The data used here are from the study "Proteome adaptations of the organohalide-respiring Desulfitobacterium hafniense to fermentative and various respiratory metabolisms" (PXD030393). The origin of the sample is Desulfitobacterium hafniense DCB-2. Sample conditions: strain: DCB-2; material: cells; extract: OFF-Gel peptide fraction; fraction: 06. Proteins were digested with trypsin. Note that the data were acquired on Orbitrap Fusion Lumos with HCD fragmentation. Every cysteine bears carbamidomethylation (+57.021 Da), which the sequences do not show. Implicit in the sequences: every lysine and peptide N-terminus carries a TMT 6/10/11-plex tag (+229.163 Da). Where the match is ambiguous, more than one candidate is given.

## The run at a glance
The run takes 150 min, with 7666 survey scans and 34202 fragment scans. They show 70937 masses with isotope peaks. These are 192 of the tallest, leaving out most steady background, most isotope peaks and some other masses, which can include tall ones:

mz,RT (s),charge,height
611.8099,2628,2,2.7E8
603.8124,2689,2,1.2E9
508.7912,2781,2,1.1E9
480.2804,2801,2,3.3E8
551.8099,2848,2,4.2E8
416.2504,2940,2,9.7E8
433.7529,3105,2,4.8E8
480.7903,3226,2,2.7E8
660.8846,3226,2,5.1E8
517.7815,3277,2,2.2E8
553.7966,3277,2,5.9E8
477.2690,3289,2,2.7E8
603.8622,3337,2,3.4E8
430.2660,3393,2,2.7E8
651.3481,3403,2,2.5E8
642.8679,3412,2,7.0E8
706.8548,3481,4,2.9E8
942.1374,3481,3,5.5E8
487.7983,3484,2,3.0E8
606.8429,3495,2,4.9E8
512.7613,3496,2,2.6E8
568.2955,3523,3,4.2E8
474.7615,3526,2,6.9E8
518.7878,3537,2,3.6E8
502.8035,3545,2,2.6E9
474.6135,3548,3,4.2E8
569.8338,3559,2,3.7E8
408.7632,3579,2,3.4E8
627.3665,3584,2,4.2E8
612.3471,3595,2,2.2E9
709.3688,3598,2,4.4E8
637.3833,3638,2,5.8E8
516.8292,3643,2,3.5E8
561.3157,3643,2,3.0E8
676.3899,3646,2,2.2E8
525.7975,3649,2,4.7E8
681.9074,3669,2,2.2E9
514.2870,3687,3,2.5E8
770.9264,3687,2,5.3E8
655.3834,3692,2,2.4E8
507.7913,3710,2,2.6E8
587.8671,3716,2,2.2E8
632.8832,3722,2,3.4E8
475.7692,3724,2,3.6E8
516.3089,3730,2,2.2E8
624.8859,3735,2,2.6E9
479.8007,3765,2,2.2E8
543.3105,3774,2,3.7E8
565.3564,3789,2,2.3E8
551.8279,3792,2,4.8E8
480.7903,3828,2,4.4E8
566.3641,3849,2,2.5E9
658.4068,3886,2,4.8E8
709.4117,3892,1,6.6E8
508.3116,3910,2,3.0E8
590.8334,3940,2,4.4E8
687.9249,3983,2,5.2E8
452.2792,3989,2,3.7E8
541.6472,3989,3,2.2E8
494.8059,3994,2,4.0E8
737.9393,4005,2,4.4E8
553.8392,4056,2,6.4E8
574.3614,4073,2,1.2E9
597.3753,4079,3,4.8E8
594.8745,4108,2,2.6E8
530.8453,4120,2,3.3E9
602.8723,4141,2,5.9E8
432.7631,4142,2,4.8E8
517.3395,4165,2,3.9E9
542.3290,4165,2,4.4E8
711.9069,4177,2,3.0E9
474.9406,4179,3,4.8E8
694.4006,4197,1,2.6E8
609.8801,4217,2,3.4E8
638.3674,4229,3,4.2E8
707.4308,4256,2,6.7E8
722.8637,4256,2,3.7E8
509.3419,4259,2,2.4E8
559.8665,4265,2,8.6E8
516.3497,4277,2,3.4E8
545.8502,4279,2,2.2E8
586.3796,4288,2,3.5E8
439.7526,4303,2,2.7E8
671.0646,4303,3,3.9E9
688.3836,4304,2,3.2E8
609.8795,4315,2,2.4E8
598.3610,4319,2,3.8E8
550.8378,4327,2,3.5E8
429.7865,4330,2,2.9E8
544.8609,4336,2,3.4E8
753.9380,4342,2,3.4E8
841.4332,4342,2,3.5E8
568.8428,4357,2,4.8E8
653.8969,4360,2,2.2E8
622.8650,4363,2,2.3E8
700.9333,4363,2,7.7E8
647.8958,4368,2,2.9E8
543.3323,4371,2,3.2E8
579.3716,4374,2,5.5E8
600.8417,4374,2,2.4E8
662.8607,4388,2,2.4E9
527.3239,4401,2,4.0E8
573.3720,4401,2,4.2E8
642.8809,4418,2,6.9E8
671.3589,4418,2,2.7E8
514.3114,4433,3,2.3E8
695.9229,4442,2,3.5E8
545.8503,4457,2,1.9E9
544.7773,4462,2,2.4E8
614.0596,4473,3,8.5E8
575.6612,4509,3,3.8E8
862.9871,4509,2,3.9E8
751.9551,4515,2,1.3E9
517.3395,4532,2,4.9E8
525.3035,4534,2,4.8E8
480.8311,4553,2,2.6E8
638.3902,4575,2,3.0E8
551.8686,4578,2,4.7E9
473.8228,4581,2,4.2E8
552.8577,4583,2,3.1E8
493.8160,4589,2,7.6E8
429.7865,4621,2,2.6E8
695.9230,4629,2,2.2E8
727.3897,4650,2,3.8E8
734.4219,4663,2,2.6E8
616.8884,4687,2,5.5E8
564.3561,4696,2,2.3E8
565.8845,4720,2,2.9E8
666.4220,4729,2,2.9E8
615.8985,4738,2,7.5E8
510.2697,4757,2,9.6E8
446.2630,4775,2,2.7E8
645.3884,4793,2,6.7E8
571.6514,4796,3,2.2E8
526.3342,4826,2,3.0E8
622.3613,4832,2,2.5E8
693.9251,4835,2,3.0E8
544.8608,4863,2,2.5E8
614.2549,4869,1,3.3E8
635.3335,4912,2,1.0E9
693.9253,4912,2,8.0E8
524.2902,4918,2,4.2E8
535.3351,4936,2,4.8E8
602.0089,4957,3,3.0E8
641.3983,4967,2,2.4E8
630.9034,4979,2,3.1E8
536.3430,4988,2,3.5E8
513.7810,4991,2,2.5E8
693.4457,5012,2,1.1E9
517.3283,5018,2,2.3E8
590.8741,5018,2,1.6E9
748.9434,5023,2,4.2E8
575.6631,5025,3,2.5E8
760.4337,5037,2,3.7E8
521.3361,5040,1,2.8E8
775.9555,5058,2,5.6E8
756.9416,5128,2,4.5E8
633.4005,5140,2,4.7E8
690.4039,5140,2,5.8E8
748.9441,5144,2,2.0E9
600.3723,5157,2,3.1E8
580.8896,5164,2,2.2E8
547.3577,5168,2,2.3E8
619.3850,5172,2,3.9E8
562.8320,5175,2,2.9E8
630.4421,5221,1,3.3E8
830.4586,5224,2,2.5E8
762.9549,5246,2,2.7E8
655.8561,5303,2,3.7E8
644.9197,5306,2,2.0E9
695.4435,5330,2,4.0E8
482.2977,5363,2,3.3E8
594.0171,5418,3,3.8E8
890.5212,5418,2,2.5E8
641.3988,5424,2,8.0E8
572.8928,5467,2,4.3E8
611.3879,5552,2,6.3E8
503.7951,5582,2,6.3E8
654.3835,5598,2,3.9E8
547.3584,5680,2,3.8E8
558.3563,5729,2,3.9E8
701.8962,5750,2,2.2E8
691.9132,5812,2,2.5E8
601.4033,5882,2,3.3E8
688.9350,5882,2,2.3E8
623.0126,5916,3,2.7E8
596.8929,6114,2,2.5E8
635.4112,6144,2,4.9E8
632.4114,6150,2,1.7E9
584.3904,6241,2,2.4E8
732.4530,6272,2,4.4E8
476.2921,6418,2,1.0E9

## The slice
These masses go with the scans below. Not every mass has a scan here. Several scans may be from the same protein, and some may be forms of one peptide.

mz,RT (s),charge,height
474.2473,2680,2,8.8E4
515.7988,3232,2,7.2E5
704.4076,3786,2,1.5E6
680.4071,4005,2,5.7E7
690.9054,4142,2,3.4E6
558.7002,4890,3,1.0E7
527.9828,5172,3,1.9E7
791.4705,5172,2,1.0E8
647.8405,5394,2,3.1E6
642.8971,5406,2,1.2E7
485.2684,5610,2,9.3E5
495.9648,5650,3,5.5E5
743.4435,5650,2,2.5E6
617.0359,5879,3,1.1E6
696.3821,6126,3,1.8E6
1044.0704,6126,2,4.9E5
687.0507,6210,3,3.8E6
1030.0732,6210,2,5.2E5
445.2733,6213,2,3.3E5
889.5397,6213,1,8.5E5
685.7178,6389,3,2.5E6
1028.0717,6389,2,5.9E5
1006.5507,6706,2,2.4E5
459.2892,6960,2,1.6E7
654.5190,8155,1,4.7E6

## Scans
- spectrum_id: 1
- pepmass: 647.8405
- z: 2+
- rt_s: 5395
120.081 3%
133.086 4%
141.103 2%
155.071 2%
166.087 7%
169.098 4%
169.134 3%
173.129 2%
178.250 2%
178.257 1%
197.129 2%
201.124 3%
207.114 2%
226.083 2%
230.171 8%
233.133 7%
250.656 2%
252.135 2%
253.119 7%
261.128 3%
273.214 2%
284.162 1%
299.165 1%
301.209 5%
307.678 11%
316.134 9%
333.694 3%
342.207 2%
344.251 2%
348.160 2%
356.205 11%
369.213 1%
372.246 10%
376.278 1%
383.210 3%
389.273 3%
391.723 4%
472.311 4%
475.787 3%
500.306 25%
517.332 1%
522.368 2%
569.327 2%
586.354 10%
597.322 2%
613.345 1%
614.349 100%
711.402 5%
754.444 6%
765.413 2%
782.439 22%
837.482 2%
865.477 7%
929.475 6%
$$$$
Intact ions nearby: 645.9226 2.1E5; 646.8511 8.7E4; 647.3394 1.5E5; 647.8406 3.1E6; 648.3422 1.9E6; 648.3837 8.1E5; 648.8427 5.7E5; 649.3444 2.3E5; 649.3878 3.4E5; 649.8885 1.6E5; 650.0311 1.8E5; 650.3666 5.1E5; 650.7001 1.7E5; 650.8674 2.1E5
Best match: AAQNPAM(ox)ISF
Reliability: 0.99
Explained peaks: 614.349 (b4), 500.306 (b3), 782.439 (b6), 372.246 (b2), 586.354 (a4), 316.134 (internal PAM(ox)), 230.171 (intact tag), 166.087 (y1), 865.477 (b7-CH4SO), 233.133 (internal M(ox)I-CO), 253.119 (y2), 929.475 (b7), 754.444 (a6), 711.402 (b5), 301.209 (b1), 169.098 (internal PA), 472.311 (a3), 201.124 (internal IS), 120.081 (imm F), 261.128 (internal M(ox)I), 765.413 (b6-NH3), 141.103 (internal PA-CO), 173.129 (internal IS-CO), 273.214 (a1), 597.322 (b4-NH3), 348.160 (internal M(ox)IS), 344.251 (a2)

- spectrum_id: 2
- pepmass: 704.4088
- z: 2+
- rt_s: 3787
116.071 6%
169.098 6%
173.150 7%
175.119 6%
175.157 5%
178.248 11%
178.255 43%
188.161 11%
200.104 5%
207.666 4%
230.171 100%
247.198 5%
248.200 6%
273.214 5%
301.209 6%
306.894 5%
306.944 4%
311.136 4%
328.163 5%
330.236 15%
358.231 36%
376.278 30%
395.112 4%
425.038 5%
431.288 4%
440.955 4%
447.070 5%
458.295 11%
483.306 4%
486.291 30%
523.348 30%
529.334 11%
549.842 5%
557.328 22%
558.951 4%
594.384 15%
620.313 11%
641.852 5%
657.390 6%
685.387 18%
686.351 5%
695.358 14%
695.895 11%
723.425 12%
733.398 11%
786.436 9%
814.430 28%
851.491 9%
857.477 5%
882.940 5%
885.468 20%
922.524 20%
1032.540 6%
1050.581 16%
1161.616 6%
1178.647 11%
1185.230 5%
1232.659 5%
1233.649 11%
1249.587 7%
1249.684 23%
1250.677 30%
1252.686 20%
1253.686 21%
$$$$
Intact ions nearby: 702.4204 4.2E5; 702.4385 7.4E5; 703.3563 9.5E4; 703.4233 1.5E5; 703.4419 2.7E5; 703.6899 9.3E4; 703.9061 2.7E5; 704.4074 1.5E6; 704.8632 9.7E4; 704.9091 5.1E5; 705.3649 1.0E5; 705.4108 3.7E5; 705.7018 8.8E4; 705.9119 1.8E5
Best match: QQAQEAFK
Reliability: 0.99
Explained peaks: 230.171 (intact tag), 358.231 (b1), 376.278 (y1), 523.348 (y2), 486.291 (b2), 814.430 (b5), 557.328 (b3), 922.524 (y6), 885.468 (b6), 685.387 (b4), 1050.581 (y7), 594.384 (y3), 330.236 (a1), 723.425 (y4), 529.334 (a3), 458.295 (a2), 695.895 (precursor-NH3²⁺), 786.436 (a5), 851.491 (y5), 1032.540 (b7), 657.390 (a4), 857.477 (a6), 200.104 (internal QA), 328.163 (internal QAQ)

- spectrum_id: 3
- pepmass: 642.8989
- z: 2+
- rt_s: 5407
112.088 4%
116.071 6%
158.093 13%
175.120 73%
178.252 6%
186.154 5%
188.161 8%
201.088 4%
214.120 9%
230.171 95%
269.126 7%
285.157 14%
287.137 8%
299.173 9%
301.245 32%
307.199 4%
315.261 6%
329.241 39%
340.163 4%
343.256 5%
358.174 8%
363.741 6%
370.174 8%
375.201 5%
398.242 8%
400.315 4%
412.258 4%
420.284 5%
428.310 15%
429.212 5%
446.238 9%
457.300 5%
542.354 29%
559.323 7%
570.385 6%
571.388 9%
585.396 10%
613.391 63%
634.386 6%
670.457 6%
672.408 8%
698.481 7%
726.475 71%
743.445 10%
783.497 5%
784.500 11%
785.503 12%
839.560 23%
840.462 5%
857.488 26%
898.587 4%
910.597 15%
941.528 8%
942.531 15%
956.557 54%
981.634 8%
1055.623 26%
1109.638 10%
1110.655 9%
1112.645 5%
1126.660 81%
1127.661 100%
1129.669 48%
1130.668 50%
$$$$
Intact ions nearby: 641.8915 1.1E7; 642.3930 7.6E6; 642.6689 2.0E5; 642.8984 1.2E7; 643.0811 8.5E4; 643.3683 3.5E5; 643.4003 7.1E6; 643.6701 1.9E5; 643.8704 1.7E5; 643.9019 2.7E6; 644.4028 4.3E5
Best match: VVNALIAAER
Reliability: 0.99
Explained peaks: 230.171 (intact tag), 175.120 (y1), 726.475 (b5), 613.391 (b4), 956.557 (y9), 329.241 (b1), 301.245 (a1), 542.354 (b3), 857.488 (y8), 839.560 (b6), 910.597 (b7), 428.310 (b2), 285.157 (internal VNA), 158.093 (y1-NH3), 585.396 (a4), 743.445 (y7), 446.238 (y4), 299.173 (internal NAL), 214.120 (internal VN), 672.408 (y6), 981.634 (b8), 358.174 (y3-NH3), 398.242 (internal VNAL), 287.137 (y2-NH3), 698.481 (a5), 559.323 (y5), 634.386 (precursor-NH3²⁺), 840.462 (y8-NH3), 429.212 (y4-NH3), 375.201 (y3), 201.088 (internal AE), 412.258 (internal NALI), 400.315 (a2), 112.088 (imm R-NH3)

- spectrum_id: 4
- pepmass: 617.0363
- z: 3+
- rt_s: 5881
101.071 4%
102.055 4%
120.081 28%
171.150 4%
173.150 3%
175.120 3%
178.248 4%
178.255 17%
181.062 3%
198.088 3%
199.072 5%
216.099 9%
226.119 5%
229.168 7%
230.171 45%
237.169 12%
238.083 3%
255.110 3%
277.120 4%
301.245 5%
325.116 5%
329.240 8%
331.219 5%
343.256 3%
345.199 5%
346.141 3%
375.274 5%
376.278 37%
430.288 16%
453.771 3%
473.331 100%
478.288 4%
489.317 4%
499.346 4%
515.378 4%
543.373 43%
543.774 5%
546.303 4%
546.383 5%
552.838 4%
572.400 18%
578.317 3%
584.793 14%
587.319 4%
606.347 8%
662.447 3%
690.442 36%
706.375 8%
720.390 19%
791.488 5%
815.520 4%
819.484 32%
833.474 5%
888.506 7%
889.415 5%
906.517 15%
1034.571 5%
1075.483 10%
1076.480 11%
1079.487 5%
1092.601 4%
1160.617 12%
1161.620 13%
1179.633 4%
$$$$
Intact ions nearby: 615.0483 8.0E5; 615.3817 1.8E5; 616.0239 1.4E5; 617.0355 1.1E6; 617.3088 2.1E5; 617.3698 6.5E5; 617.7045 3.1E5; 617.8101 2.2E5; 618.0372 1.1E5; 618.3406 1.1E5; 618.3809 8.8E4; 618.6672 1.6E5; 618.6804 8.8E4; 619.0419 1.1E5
Best match: VTLFESQGSVVPK
Reliability: 0.99
Explained peaks: 473.331 (y2), 230.171 (intact tag), 543.373 (b3), 376.278 (y1), 690.442 (b4), 819.484 (b5), 120.081 (imm F), 572.400 (y3), 430.288 (b2), 906.517 (b6), 1161.620 (b9-H2O M+1), 1160.617 (b9-H2O), 237.169 (y2²⁺), 216.099 (internal SQ), 329.240 (b1), 888.506 (b6-H2O), 1034.571 (b7), 301.245 (a1), 791.488 (a5), 515.378 (a3), 101.071 (imm Q), 102.055 (imm E), 277.120 (internal FE), 815.520 (y6), 662.447 (a4), 198.088 (internal SQ-H2O)

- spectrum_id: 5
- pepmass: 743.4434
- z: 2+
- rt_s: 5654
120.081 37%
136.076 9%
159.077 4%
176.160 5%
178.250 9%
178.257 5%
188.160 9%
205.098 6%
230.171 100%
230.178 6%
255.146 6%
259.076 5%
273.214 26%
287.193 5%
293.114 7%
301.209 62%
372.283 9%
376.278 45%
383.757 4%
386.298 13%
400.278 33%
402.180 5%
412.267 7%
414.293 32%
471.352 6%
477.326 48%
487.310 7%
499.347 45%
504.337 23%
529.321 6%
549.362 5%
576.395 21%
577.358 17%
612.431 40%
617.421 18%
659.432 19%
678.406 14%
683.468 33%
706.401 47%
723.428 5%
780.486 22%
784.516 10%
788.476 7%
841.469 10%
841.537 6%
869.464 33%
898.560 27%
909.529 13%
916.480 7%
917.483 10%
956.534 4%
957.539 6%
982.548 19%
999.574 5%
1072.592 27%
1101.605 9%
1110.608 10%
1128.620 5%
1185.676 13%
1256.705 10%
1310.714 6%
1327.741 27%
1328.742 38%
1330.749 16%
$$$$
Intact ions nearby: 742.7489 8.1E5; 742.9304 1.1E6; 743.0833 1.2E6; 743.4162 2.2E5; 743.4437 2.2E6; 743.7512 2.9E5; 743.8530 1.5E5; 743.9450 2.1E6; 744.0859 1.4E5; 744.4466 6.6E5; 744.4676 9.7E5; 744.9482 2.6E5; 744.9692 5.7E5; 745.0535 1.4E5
Best match: AIYEYLQK
Reliability: 0.99
Explained peaks: 230.171 (intact tag), 301.209 (b1), 706.401 (b4), 376.278 (y1), 869.464 (b5), 414.293 (b2), 1072.592 (y6), 273.214 (a1), 504.337 (y2), 780.486 (y4), 982.548 (b6), 617.421 (y3), 577.358 (b3), 678.406 (a4), 386.298 (a2), 1185.676 (y7), 909.529 (y5), 841.469 (a5), 1110.608 (b7), 136.076 (imm Y), 487.310 (y2-NH3), 549.362 (a3)

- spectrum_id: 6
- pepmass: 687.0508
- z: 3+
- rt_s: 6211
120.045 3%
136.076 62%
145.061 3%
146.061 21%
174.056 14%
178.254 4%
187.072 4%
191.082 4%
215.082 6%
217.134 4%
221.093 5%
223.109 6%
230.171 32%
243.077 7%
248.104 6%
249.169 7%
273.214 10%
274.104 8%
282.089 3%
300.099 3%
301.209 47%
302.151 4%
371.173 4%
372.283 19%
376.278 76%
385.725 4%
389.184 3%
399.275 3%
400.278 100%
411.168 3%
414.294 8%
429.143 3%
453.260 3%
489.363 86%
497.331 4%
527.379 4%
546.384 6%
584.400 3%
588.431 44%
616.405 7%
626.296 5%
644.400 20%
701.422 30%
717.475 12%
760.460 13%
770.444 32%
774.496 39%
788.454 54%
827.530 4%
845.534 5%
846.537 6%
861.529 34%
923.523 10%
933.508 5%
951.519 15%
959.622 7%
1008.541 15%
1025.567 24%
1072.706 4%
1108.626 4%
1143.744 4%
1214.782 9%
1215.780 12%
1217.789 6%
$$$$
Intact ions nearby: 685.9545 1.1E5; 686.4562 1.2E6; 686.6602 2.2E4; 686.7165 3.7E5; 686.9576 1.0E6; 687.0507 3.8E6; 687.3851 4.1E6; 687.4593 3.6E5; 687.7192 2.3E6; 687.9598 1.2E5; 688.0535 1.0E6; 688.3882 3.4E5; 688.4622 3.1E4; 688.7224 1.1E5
Best match: AVPFGSYGW(kyn)SGEVIK
Reliability: 0.90
Explained peaks: 400.278 (b2), 489.363 (y2), 376.278 (y1), 136.076 (imm Y), 788.454 (b6), 301.209 (b1), 588.431 (y3), 774.496 (y5), 861.529 (y6), 230.171 (intact tag), 770.444 (b6-H2O), 701.422 (b5), 644.400 (b4), 372.283 (a2), 951.519 (b7), 1008.541 (b8), 760.460 (a6), 717.475 (y4), 923.523 (a7), 273.214 (a1), 274.104 (internal SGE), 616.405 (a4), 248.104 (internal GW(kyn)), 933.508 (b7-H2O), 221.093 (internal YG), 1108.626 (y8), 302.151 (internal PFG), 497.331 (b3), 187.072 (internal GE), 389.184 (internal PFGS), 145.061 (internal GS), 411.168 (internal YGW(kyn))

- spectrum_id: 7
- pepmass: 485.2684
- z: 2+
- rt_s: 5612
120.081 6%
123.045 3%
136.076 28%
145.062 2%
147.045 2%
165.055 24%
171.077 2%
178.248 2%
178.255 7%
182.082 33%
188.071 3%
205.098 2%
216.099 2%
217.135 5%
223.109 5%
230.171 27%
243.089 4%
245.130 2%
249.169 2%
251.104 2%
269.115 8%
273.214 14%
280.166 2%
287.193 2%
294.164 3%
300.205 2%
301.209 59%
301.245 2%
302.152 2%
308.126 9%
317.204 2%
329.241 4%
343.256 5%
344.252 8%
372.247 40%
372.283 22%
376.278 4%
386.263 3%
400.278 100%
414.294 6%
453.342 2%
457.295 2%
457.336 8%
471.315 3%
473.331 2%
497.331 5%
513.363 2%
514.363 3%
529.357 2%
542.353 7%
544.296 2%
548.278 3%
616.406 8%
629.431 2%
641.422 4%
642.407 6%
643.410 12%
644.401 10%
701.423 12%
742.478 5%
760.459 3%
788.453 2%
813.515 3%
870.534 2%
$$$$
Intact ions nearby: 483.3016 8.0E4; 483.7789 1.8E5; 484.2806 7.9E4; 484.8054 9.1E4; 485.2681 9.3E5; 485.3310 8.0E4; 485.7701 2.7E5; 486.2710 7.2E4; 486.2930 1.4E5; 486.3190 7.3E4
Against scan 6, the neutral mass is about 1089.61 Da lighter. Recurring here: scan 6's b1, b2, b3, b4, b5 and b6.
Best match: AVPFGSY
Reliability: 0.98
Explained peaks: 400.278 (b2), 301.209 (b1), 182.082 (y1), 136.076 (imm Y), 230.171 (intact tag), 372.283 (a2), 273.214 (a1), 701.423 (b5), 644.401 (b4), 308.126 (y3-H2O), 616.406 (a4), 269.115 (y2), 120.081 (imm F), 497.331 (b3), 217.135 (internal PF-CO), 760.459 (a6), 251.104 (y2-H2O), 145.062 (internal GS), 245.130 (internal PF), 205.098 (internal FG), 302.152 (internal PFG), 788.453 (b6)

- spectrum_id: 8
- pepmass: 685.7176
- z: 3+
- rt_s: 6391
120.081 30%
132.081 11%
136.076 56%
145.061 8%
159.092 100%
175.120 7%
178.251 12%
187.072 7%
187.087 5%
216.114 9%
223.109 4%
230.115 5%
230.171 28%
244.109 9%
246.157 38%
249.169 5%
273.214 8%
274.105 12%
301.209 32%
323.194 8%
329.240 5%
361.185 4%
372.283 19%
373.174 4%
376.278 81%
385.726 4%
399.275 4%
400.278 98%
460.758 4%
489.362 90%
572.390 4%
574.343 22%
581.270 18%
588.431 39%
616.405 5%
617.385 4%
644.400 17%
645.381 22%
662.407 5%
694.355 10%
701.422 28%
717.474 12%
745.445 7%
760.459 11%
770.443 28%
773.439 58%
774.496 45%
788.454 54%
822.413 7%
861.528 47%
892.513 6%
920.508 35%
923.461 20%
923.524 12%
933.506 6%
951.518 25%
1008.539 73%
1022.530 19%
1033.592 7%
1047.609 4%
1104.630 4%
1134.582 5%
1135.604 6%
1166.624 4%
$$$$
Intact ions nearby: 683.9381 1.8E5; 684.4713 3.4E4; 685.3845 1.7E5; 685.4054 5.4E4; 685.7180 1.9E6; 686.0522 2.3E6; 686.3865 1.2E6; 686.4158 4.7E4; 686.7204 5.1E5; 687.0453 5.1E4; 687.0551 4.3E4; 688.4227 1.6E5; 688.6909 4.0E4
Compared with scan 6, the neutral mass is about 4.00 Da lighter. Recurring here: scan 6's b7, b8, y1, y2, y3, y4, y5 and y6. Moved by the same mass: that scan's y8 to 1104.630.
Best match: AVPFGSYGWSGEVIK
Reliability: 0.99
Explained peaks: 159.092 (imm W), 400.278 (b2), 489.362 (y2), 376.278 (y1), 1008.539 (b8), 136.076 (imm Y), 788.454 (b6), 861.528 (y6), 774.496 (y5), 588.431 (y3), 301.209 (b1), 120.081 (imm F), 701.422 (b5), 230.171 (intact tag), 770.443 (b6-H2O), 951.518 (b7), 372.283 (a2), 644.400 (b4), 923.524 (a7), 274.105 (internal SGE), 717.474 (y4), 760.459 (a6), 244.109 (internal GW), 216.114 (internal GW-CO), 145.061 (internal GS), 273.214 (a1), 187.072 (internal GE), 933.506 (b7-H2O), 616.405 (a4), 1104.630 (y8), 373.174 (internal SGEV), 1047.609 (y7)

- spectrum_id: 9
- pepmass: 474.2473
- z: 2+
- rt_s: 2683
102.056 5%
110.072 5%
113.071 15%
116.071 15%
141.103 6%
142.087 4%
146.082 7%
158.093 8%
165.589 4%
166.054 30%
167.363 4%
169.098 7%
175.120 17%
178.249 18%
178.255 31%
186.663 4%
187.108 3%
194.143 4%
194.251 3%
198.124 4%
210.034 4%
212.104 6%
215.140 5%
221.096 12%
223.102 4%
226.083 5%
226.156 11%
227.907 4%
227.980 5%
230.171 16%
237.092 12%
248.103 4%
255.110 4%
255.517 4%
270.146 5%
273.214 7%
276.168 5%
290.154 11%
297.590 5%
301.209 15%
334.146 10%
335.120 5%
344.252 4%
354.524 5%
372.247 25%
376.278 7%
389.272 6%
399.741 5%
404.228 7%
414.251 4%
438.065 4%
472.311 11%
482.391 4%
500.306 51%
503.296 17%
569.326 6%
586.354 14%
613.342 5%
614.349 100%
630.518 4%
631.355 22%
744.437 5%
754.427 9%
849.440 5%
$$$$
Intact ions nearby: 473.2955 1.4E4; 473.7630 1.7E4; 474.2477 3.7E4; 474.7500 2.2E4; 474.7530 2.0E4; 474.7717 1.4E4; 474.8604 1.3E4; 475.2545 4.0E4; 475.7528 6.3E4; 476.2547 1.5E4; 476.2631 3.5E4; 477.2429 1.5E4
Compared with scan 1, this peptide measures about 347.19 Da lighter. The peaks in common include that scan's b1, b2, b3 and b4.
Best match: AAQNPAM(ox)
Reliability: 0.98
Explained peaks: 614.349 (b4), 500.306 (b3), 166.054 (y1), 372.247 (b2), 230.171 (intact tag), 301.209 (b1), 586.354 (a4), 237.092 (y2), 472.311 (a3), 334.146 (y3), 273.214 (a1), 270.146 (y3-CH4SO), 102.056 (y1-CH4SO), 344.252 (a2)

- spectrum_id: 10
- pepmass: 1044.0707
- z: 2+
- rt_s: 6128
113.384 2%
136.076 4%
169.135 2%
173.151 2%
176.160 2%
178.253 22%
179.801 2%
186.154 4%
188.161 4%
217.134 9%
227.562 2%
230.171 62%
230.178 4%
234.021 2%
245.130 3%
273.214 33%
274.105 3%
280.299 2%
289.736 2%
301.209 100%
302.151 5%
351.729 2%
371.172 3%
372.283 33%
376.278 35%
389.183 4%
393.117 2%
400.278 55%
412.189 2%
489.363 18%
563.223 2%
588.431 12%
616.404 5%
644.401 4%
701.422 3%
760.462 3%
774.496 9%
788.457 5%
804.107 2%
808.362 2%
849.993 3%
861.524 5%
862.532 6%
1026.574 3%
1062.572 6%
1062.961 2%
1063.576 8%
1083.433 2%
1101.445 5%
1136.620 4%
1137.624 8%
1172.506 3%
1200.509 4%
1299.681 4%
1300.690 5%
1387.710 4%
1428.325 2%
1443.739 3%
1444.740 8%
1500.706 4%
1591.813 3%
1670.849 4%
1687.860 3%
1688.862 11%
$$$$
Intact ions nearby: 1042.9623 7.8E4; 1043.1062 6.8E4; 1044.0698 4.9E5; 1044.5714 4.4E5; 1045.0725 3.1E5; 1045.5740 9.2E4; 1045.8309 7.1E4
Against scan 8, the neutral mass is about 32.00 Da heavier. Recurring here: scan 8's b4, b5, b6, y1, y2, y3, y5 and y6. Moved by the same mass: that scan's y8 to 1136.620.
Best match: AVPFGSYGW(diox)SGEVIK
Reliability: 0.90
Explained peaks: 301.209 (b1), 230.171 (intact tag), 400.278 (b2), 376.278 (y1), 372.283 (a2), 273.214 (a1), 489.363 (y2), 588.431 (y3), 217.134 (internal PF-CO), 774.496 (y5), 1062.572 (y7-NH3), 302.151 (internal PFG), 788.457 (b6), 1300.690 (y9 M+1), 861.524 (y6), 616.404 (a4), 389.183 (internal PFGS), 1299.681 (y9), 644.401 (b4), 136.076 (imm Y), 1136.620 (y8), 1670.849 (y13-NH3), 1443.739 (y11), 245.130 (internal PF), 1687.860 (y13), 701.422 (b5), 274.105 (internal SGE), 760.462 (a6)

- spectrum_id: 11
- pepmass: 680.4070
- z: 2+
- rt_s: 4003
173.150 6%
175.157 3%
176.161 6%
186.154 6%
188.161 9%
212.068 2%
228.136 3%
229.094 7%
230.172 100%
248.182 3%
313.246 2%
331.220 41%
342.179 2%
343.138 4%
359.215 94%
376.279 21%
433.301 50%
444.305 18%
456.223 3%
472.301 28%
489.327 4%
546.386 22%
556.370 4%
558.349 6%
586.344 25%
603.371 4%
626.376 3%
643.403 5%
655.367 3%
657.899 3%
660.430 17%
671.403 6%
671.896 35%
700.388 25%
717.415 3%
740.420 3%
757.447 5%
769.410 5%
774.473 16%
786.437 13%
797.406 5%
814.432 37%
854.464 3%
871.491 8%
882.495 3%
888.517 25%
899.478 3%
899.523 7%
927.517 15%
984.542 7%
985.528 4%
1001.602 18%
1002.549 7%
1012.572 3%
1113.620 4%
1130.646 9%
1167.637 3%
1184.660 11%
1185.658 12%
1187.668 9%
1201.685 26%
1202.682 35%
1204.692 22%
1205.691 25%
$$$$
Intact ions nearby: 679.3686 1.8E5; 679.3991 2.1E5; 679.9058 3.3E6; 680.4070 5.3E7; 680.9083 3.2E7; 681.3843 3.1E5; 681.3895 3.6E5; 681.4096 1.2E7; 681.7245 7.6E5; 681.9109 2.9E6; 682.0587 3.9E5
Best match: EINNNLGK
Reliability: 0.99
Explained peaks: 230.172 (intact tag), 359.215 (b1), 433.301 (y2), 331.220 (a1), 814.432 (b5), 671.896 (precursor-NH3²⁺), 472.301 (b2), 888.517 (y6), 586.344 (b3), 700.388 (b4), 546.386 (y3), 376.279 (y1), 1001.602 (y7), 444.305 (a2), 660.430 (y4), 774.473 (y5), 927.517 (b6), 786.437 (a5), 871.491 (y6-NH3), 984.542 (b7), 229.094 (internal NN), 899.523 (a6), 671.403 (precursor-H2O²⁺), 558.349 (a3), 757.447 (y5-NH3), 797.406 (b5-NH3), 643.403 (y4-NH3), 343.138 (internal NNN), 456.223 (internal INNN), 228.136 (internal IN), 342.179 (internal INN)

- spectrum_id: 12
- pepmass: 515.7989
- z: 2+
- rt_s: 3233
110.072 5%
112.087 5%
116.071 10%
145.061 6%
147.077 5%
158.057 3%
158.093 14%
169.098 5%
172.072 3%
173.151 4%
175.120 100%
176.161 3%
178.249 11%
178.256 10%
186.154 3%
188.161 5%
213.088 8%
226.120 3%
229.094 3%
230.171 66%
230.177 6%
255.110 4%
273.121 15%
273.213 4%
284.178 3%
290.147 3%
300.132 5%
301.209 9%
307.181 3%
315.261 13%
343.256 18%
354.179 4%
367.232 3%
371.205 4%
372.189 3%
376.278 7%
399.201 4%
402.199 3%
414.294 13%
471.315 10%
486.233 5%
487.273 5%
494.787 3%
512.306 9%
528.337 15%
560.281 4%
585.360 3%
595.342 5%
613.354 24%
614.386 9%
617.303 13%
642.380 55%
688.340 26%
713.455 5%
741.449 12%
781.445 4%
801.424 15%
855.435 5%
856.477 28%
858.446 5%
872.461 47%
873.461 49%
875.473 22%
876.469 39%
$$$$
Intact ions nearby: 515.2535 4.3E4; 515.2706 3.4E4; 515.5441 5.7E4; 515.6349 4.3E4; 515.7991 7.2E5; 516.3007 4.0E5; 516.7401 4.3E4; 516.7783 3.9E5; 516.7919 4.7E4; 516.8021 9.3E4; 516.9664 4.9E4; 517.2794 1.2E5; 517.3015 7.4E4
Best match: LAGGNVDR
Reliability: 0.99
Explained peaks: 175.120 (y1), 230.171 (intact tag), 642.380 (b5), 856.477 (b7), 688.340 (y7), 343.256 (b1), 528.337 (b4), 273.121 (y2-NH3), 158.093 (y1-NH3), 617.303 (y6), 414.294 (b2), 315.261 (a1), 741.449 (b6), 471.315 (b3), 614.386 (a5), 713.455 (a6), 112.087 (imm R-NH3), 486.233 (y4-NH3), 300.132 (internal AGGN), 560.281 (y5), 371.205 (y3-H2O), 372.189 (y3-NH3), 172.072 (internal GN), 290.147 (y2), 229.094 (internal GGN)

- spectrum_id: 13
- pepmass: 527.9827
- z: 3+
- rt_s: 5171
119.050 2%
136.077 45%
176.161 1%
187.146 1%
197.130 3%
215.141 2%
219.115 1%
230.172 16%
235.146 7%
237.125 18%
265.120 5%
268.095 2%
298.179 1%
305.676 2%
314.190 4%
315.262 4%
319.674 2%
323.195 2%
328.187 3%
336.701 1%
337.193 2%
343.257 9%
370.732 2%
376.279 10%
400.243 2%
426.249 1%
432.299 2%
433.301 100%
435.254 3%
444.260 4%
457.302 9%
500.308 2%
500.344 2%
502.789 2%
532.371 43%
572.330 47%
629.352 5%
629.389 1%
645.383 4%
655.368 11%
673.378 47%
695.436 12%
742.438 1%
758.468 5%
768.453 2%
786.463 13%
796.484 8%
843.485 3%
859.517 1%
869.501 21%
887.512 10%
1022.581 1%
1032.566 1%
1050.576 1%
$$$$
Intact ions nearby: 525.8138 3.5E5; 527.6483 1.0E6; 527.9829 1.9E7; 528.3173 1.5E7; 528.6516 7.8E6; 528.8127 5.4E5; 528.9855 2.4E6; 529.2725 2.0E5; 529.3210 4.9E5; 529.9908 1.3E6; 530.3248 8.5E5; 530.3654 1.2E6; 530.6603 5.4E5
Best match: INDTITYVGK
Reliability: 0.99
Explained peaks: 433.301 (y2), 673.378 (b4), 572.330 (b3), 136.077 (imm Y), 532.371 (y3), 869.501 (b6-H2O), 237.125 (internal TY-CO), 230.172 (intact tag), 786.463 (b5), 695.436 (y4), 655.368 (b4-H2O), 887.512 (b6), 376.279 (y1), 343.257 (b1), 457.302 (b2), 796.484 (y5), 758.468 (a5), 265.120 (internal TY), 645.383 (a4), 315.262 (a1), 197.130 (internal TI-H2O), 768.453 (b5-H2O), 215.141 (internal TI), 859.517 (a6), 1032.566 (b7-H2O), 1050.576 (b7), 187.146 (internal TI-CO), 1022.581 (a7)

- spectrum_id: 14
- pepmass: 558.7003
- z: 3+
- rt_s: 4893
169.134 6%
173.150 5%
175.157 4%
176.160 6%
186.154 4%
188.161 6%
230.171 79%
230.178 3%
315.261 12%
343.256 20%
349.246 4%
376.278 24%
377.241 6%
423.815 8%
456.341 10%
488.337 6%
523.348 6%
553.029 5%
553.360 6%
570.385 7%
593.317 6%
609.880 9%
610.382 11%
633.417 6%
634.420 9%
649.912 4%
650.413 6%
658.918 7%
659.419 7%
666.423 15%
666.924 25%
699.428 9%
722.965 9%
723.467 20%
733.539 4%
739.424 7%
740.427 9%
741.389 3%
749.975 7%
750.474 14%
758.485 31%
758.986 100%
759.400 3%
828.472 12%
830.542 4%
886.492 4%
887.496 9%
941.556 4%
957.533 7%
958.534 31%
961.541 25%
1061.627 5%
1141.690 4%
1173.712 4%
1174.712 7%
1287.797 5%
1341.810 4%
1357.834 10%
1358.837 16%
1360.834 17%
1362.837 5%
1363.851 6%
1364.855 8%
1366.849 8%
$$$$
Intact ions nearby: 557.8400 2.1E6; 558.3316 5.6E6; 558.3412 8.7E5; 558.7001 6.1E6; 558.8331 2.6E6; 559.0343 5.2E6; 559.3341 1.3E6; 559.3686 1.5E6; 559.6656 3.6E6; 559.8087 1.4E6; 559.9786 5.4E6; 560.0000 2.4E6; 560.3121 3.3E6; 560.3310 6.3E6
Best match: LLNEELKK
Reliability: 0.99
Explained peaks: 230.171 (intact tag), 376.278 (y1), 343.256 (b1), 666.423 (y7²⁺), 315.261 (a1), 828.472 (b5), 610.382 (y6²⁺ M+1), 456.341 (b2), 609.880 (y6²⁺), 699.428 (b4), 423.815 (y3²⁺), 570.385 (b3), 553.360 (b3-NH3), 488.337 (y4²⁺), 650.413 (b7²⁺ M+1), 553.029 (precursor-NH3³⁺), 733.539 (y2), 649.912 (b7²⁺), 941.556 (b6)

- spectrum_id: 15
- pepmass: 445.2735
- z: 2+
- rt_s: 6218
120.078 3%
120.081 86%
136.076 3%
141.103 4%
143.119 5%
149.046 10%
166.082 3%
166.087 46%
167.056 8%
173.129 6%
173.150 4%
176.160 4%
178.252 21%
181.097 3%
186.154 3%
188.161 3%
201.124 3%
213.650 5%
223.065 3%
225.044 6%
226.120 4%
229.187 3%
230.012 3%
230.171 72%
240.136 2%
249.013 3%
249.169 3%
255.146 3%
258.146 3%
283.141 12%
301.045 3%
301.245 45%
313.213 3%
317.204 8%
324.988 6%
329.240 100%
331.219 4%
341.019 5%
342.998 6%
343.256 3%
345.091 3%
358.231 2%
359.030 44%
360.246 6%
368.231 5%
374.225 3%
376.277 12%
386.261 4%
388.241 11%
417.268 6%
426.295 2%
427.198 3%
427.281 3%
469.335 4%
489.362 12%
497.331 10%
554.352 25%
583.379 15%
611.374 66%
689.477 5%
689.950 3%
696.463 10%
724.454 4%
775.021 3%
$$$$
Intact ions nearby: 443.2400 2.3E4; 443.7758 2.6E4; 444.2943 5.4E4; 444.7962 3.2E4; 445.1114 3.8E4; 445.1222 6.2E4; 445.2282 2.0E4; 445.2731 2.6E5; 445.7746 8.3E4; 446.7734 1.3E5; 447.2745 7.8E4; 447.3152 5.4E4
Best match: VPAGGLF
Reliability: 0.95
Explained peaks: 329.240 (b1), 120.081 (imm F), 230.171 (intact tag), 611.374 (b5), 166.087 (y1), 301.245 (a1), 554.352 (b4), 583.379 (a5), 283.141 (internal PAGG), 696.463 (a6), 497.331 (b3), 226.120 (internal PAG), 724.454 (b6), 469.335 (a3), 426.295 (b2)

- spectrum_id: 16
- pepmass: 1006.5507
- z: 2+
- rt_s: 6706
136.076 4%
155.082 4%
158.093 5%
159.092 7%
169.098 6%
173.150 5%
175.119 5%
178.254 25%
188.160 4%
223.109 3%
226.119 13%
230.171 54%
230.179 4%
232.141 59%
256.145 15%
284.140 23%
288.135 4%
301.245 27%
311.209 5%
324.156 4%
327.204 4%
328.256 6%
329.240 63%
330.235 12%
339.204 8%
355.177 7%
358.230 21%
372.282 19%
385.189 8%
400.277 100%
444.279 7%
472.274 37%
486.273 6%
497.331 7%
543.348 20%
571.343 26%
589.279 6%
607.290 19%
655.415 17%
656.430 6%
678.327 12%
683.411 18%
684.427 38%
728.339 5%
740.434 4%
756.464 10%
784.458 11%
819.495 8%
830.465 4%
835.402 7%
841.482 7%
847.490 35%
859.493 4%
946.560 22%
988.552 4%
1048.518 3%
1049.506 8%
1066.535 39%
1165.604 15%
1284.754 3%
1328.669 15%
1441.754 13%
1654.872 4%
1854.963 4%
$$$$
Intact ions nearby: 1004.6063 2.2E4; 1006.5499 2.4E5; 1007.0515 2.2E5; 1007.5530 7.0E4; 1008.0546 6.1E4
Best match: QNVLYVPGALFYADGR
Reliability: 0.99
Explained peaks: 232.141 (y2), 230.171 (intact tag), 1066.535 (y10), 684.427 (b4), 472.274 (b2), 847.490 (b5), 571.343 (b3), 946.560 (b6), 358.230 (b1), 543.348 (a3), 1328.669 (y12), 1165.604 (y11), 1441.754 (y13), 226.119 (internal PGA), 330.235 (a1), 339.204 (internal PGAL), 1049.506 (y10-NH3), 819.495 (a5), 444.279 (a2), 486.273 (internal PGALF), 656.430 (a4), 175.119 (y1), 728.339 (y6), 158.093 (y1-NH3), 155.082 (internal PG), 136.076 (imm Y), 327.204 (internal NVL), 1654.872 (y15), 830.465 (b5-NH3), 1284.754 (b10), 1048.518 (y10-H2O)

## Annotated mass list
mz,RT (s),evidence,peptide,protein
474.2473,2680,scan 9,AAQNPAM(ox),"Putative transcriptional regulator, GntR family (B8G2F6)"
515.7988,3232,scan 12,LAGGNVDR,floA
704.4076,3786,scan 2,QQAQEAFK,YdjG (B8G038)
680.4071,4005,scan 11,EINNNLGK,Asp23/Gls24 family envelope stress response protein (B8FS66)
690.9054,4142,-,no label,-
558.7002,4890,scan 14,LLNEELKK,Beta-lactamase domain protein (B8G130)
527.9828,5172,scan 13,INDTITYVGK,Beta-lactamase domain protein (B8G130)
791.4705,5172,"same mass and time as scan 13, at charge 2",INDTITYVGK,Beta-lactamase domain protein (B8G130)
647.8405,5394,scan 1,AAQNPAM(ox)ISF,"Putative transcriptional regulator, GntR family (B8G2F6)"
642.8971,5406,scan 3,VVNALIAAER,floA
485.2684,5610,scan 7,AVPFGSY,Beta-lactamase domain protein (B8G130)
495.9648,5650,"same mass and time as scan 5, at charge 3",AIYEYLQK,"Putative transcriptional regulator, GntR family (B8G2F6)"
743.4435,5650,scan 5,AIYEYLQK,"Putative transcriptional regulator, GntR family (B8G2F6)"
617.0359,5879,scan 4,VTLFESQGSVVPK,FAD-dependent pyridine nucleotide-disulphide oxidoreductase (B8G0P9)
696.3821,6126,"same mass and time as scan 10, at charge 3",AVPFGSYGW(diox)SGEVIK,Beta-lactamase domain protein (B8G130)
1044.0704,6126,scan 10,AVPFGSYGW(diox)SGEVIK,Beta-lactamase domain protein (B8G130)
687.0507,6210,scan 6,AVPFGSYGW(kyn)SGEVIK,Beta-lactamase domain protein (B8G130)
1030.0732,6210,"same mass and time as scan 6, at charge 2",AVPFGSYGW(kyn)SGEVIK,Beta-lactamase domain protein (B8G130)
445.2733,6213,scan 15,VPAGGLF,"Putative transcriptional regulator, GntR family (B8G2F6)"
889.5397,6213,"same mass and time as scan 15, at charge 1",VPAGGLF,"Putative transcriptional regulator, GntR family (B8G2F6)"
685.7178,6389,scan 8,AVPFGSYGWSGEVIK,Beta-lactamase domain protein (B8G130)
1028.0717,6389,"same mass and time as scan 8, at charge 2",AVPFGSYGWSGEVIK,Beta-lactamase domain protein (B8G130)
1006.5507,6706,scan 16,QNVLYVPGALFYADGR,"Putative transcriptional regulator, GntR family (B8G2F6)"
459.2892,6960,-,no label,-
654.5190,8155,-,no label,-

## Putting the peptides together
- Scans 1, 5, 9, 15 and 16: 5 peptides of Putative transcriptional regulator, GntR family (Dhaf_3288, B8G2F6). These scans cover residues 21-30, 270-277, 314-320 and 341-356 of its 386 residues.
- Scans 3 and 12: 2 peptides of Flotillin-like protein FloA (floA, B8FYJ9). These scans cover residues 85-102 of its 333 residues.
- Scans 6, 7, 8, 10, 13 and 14: 4 peptides of Beta-lactamase domain protein (Dhaf_1187, B8G130). These scans cover residues 5-14 and 338-360 of its 396 residues.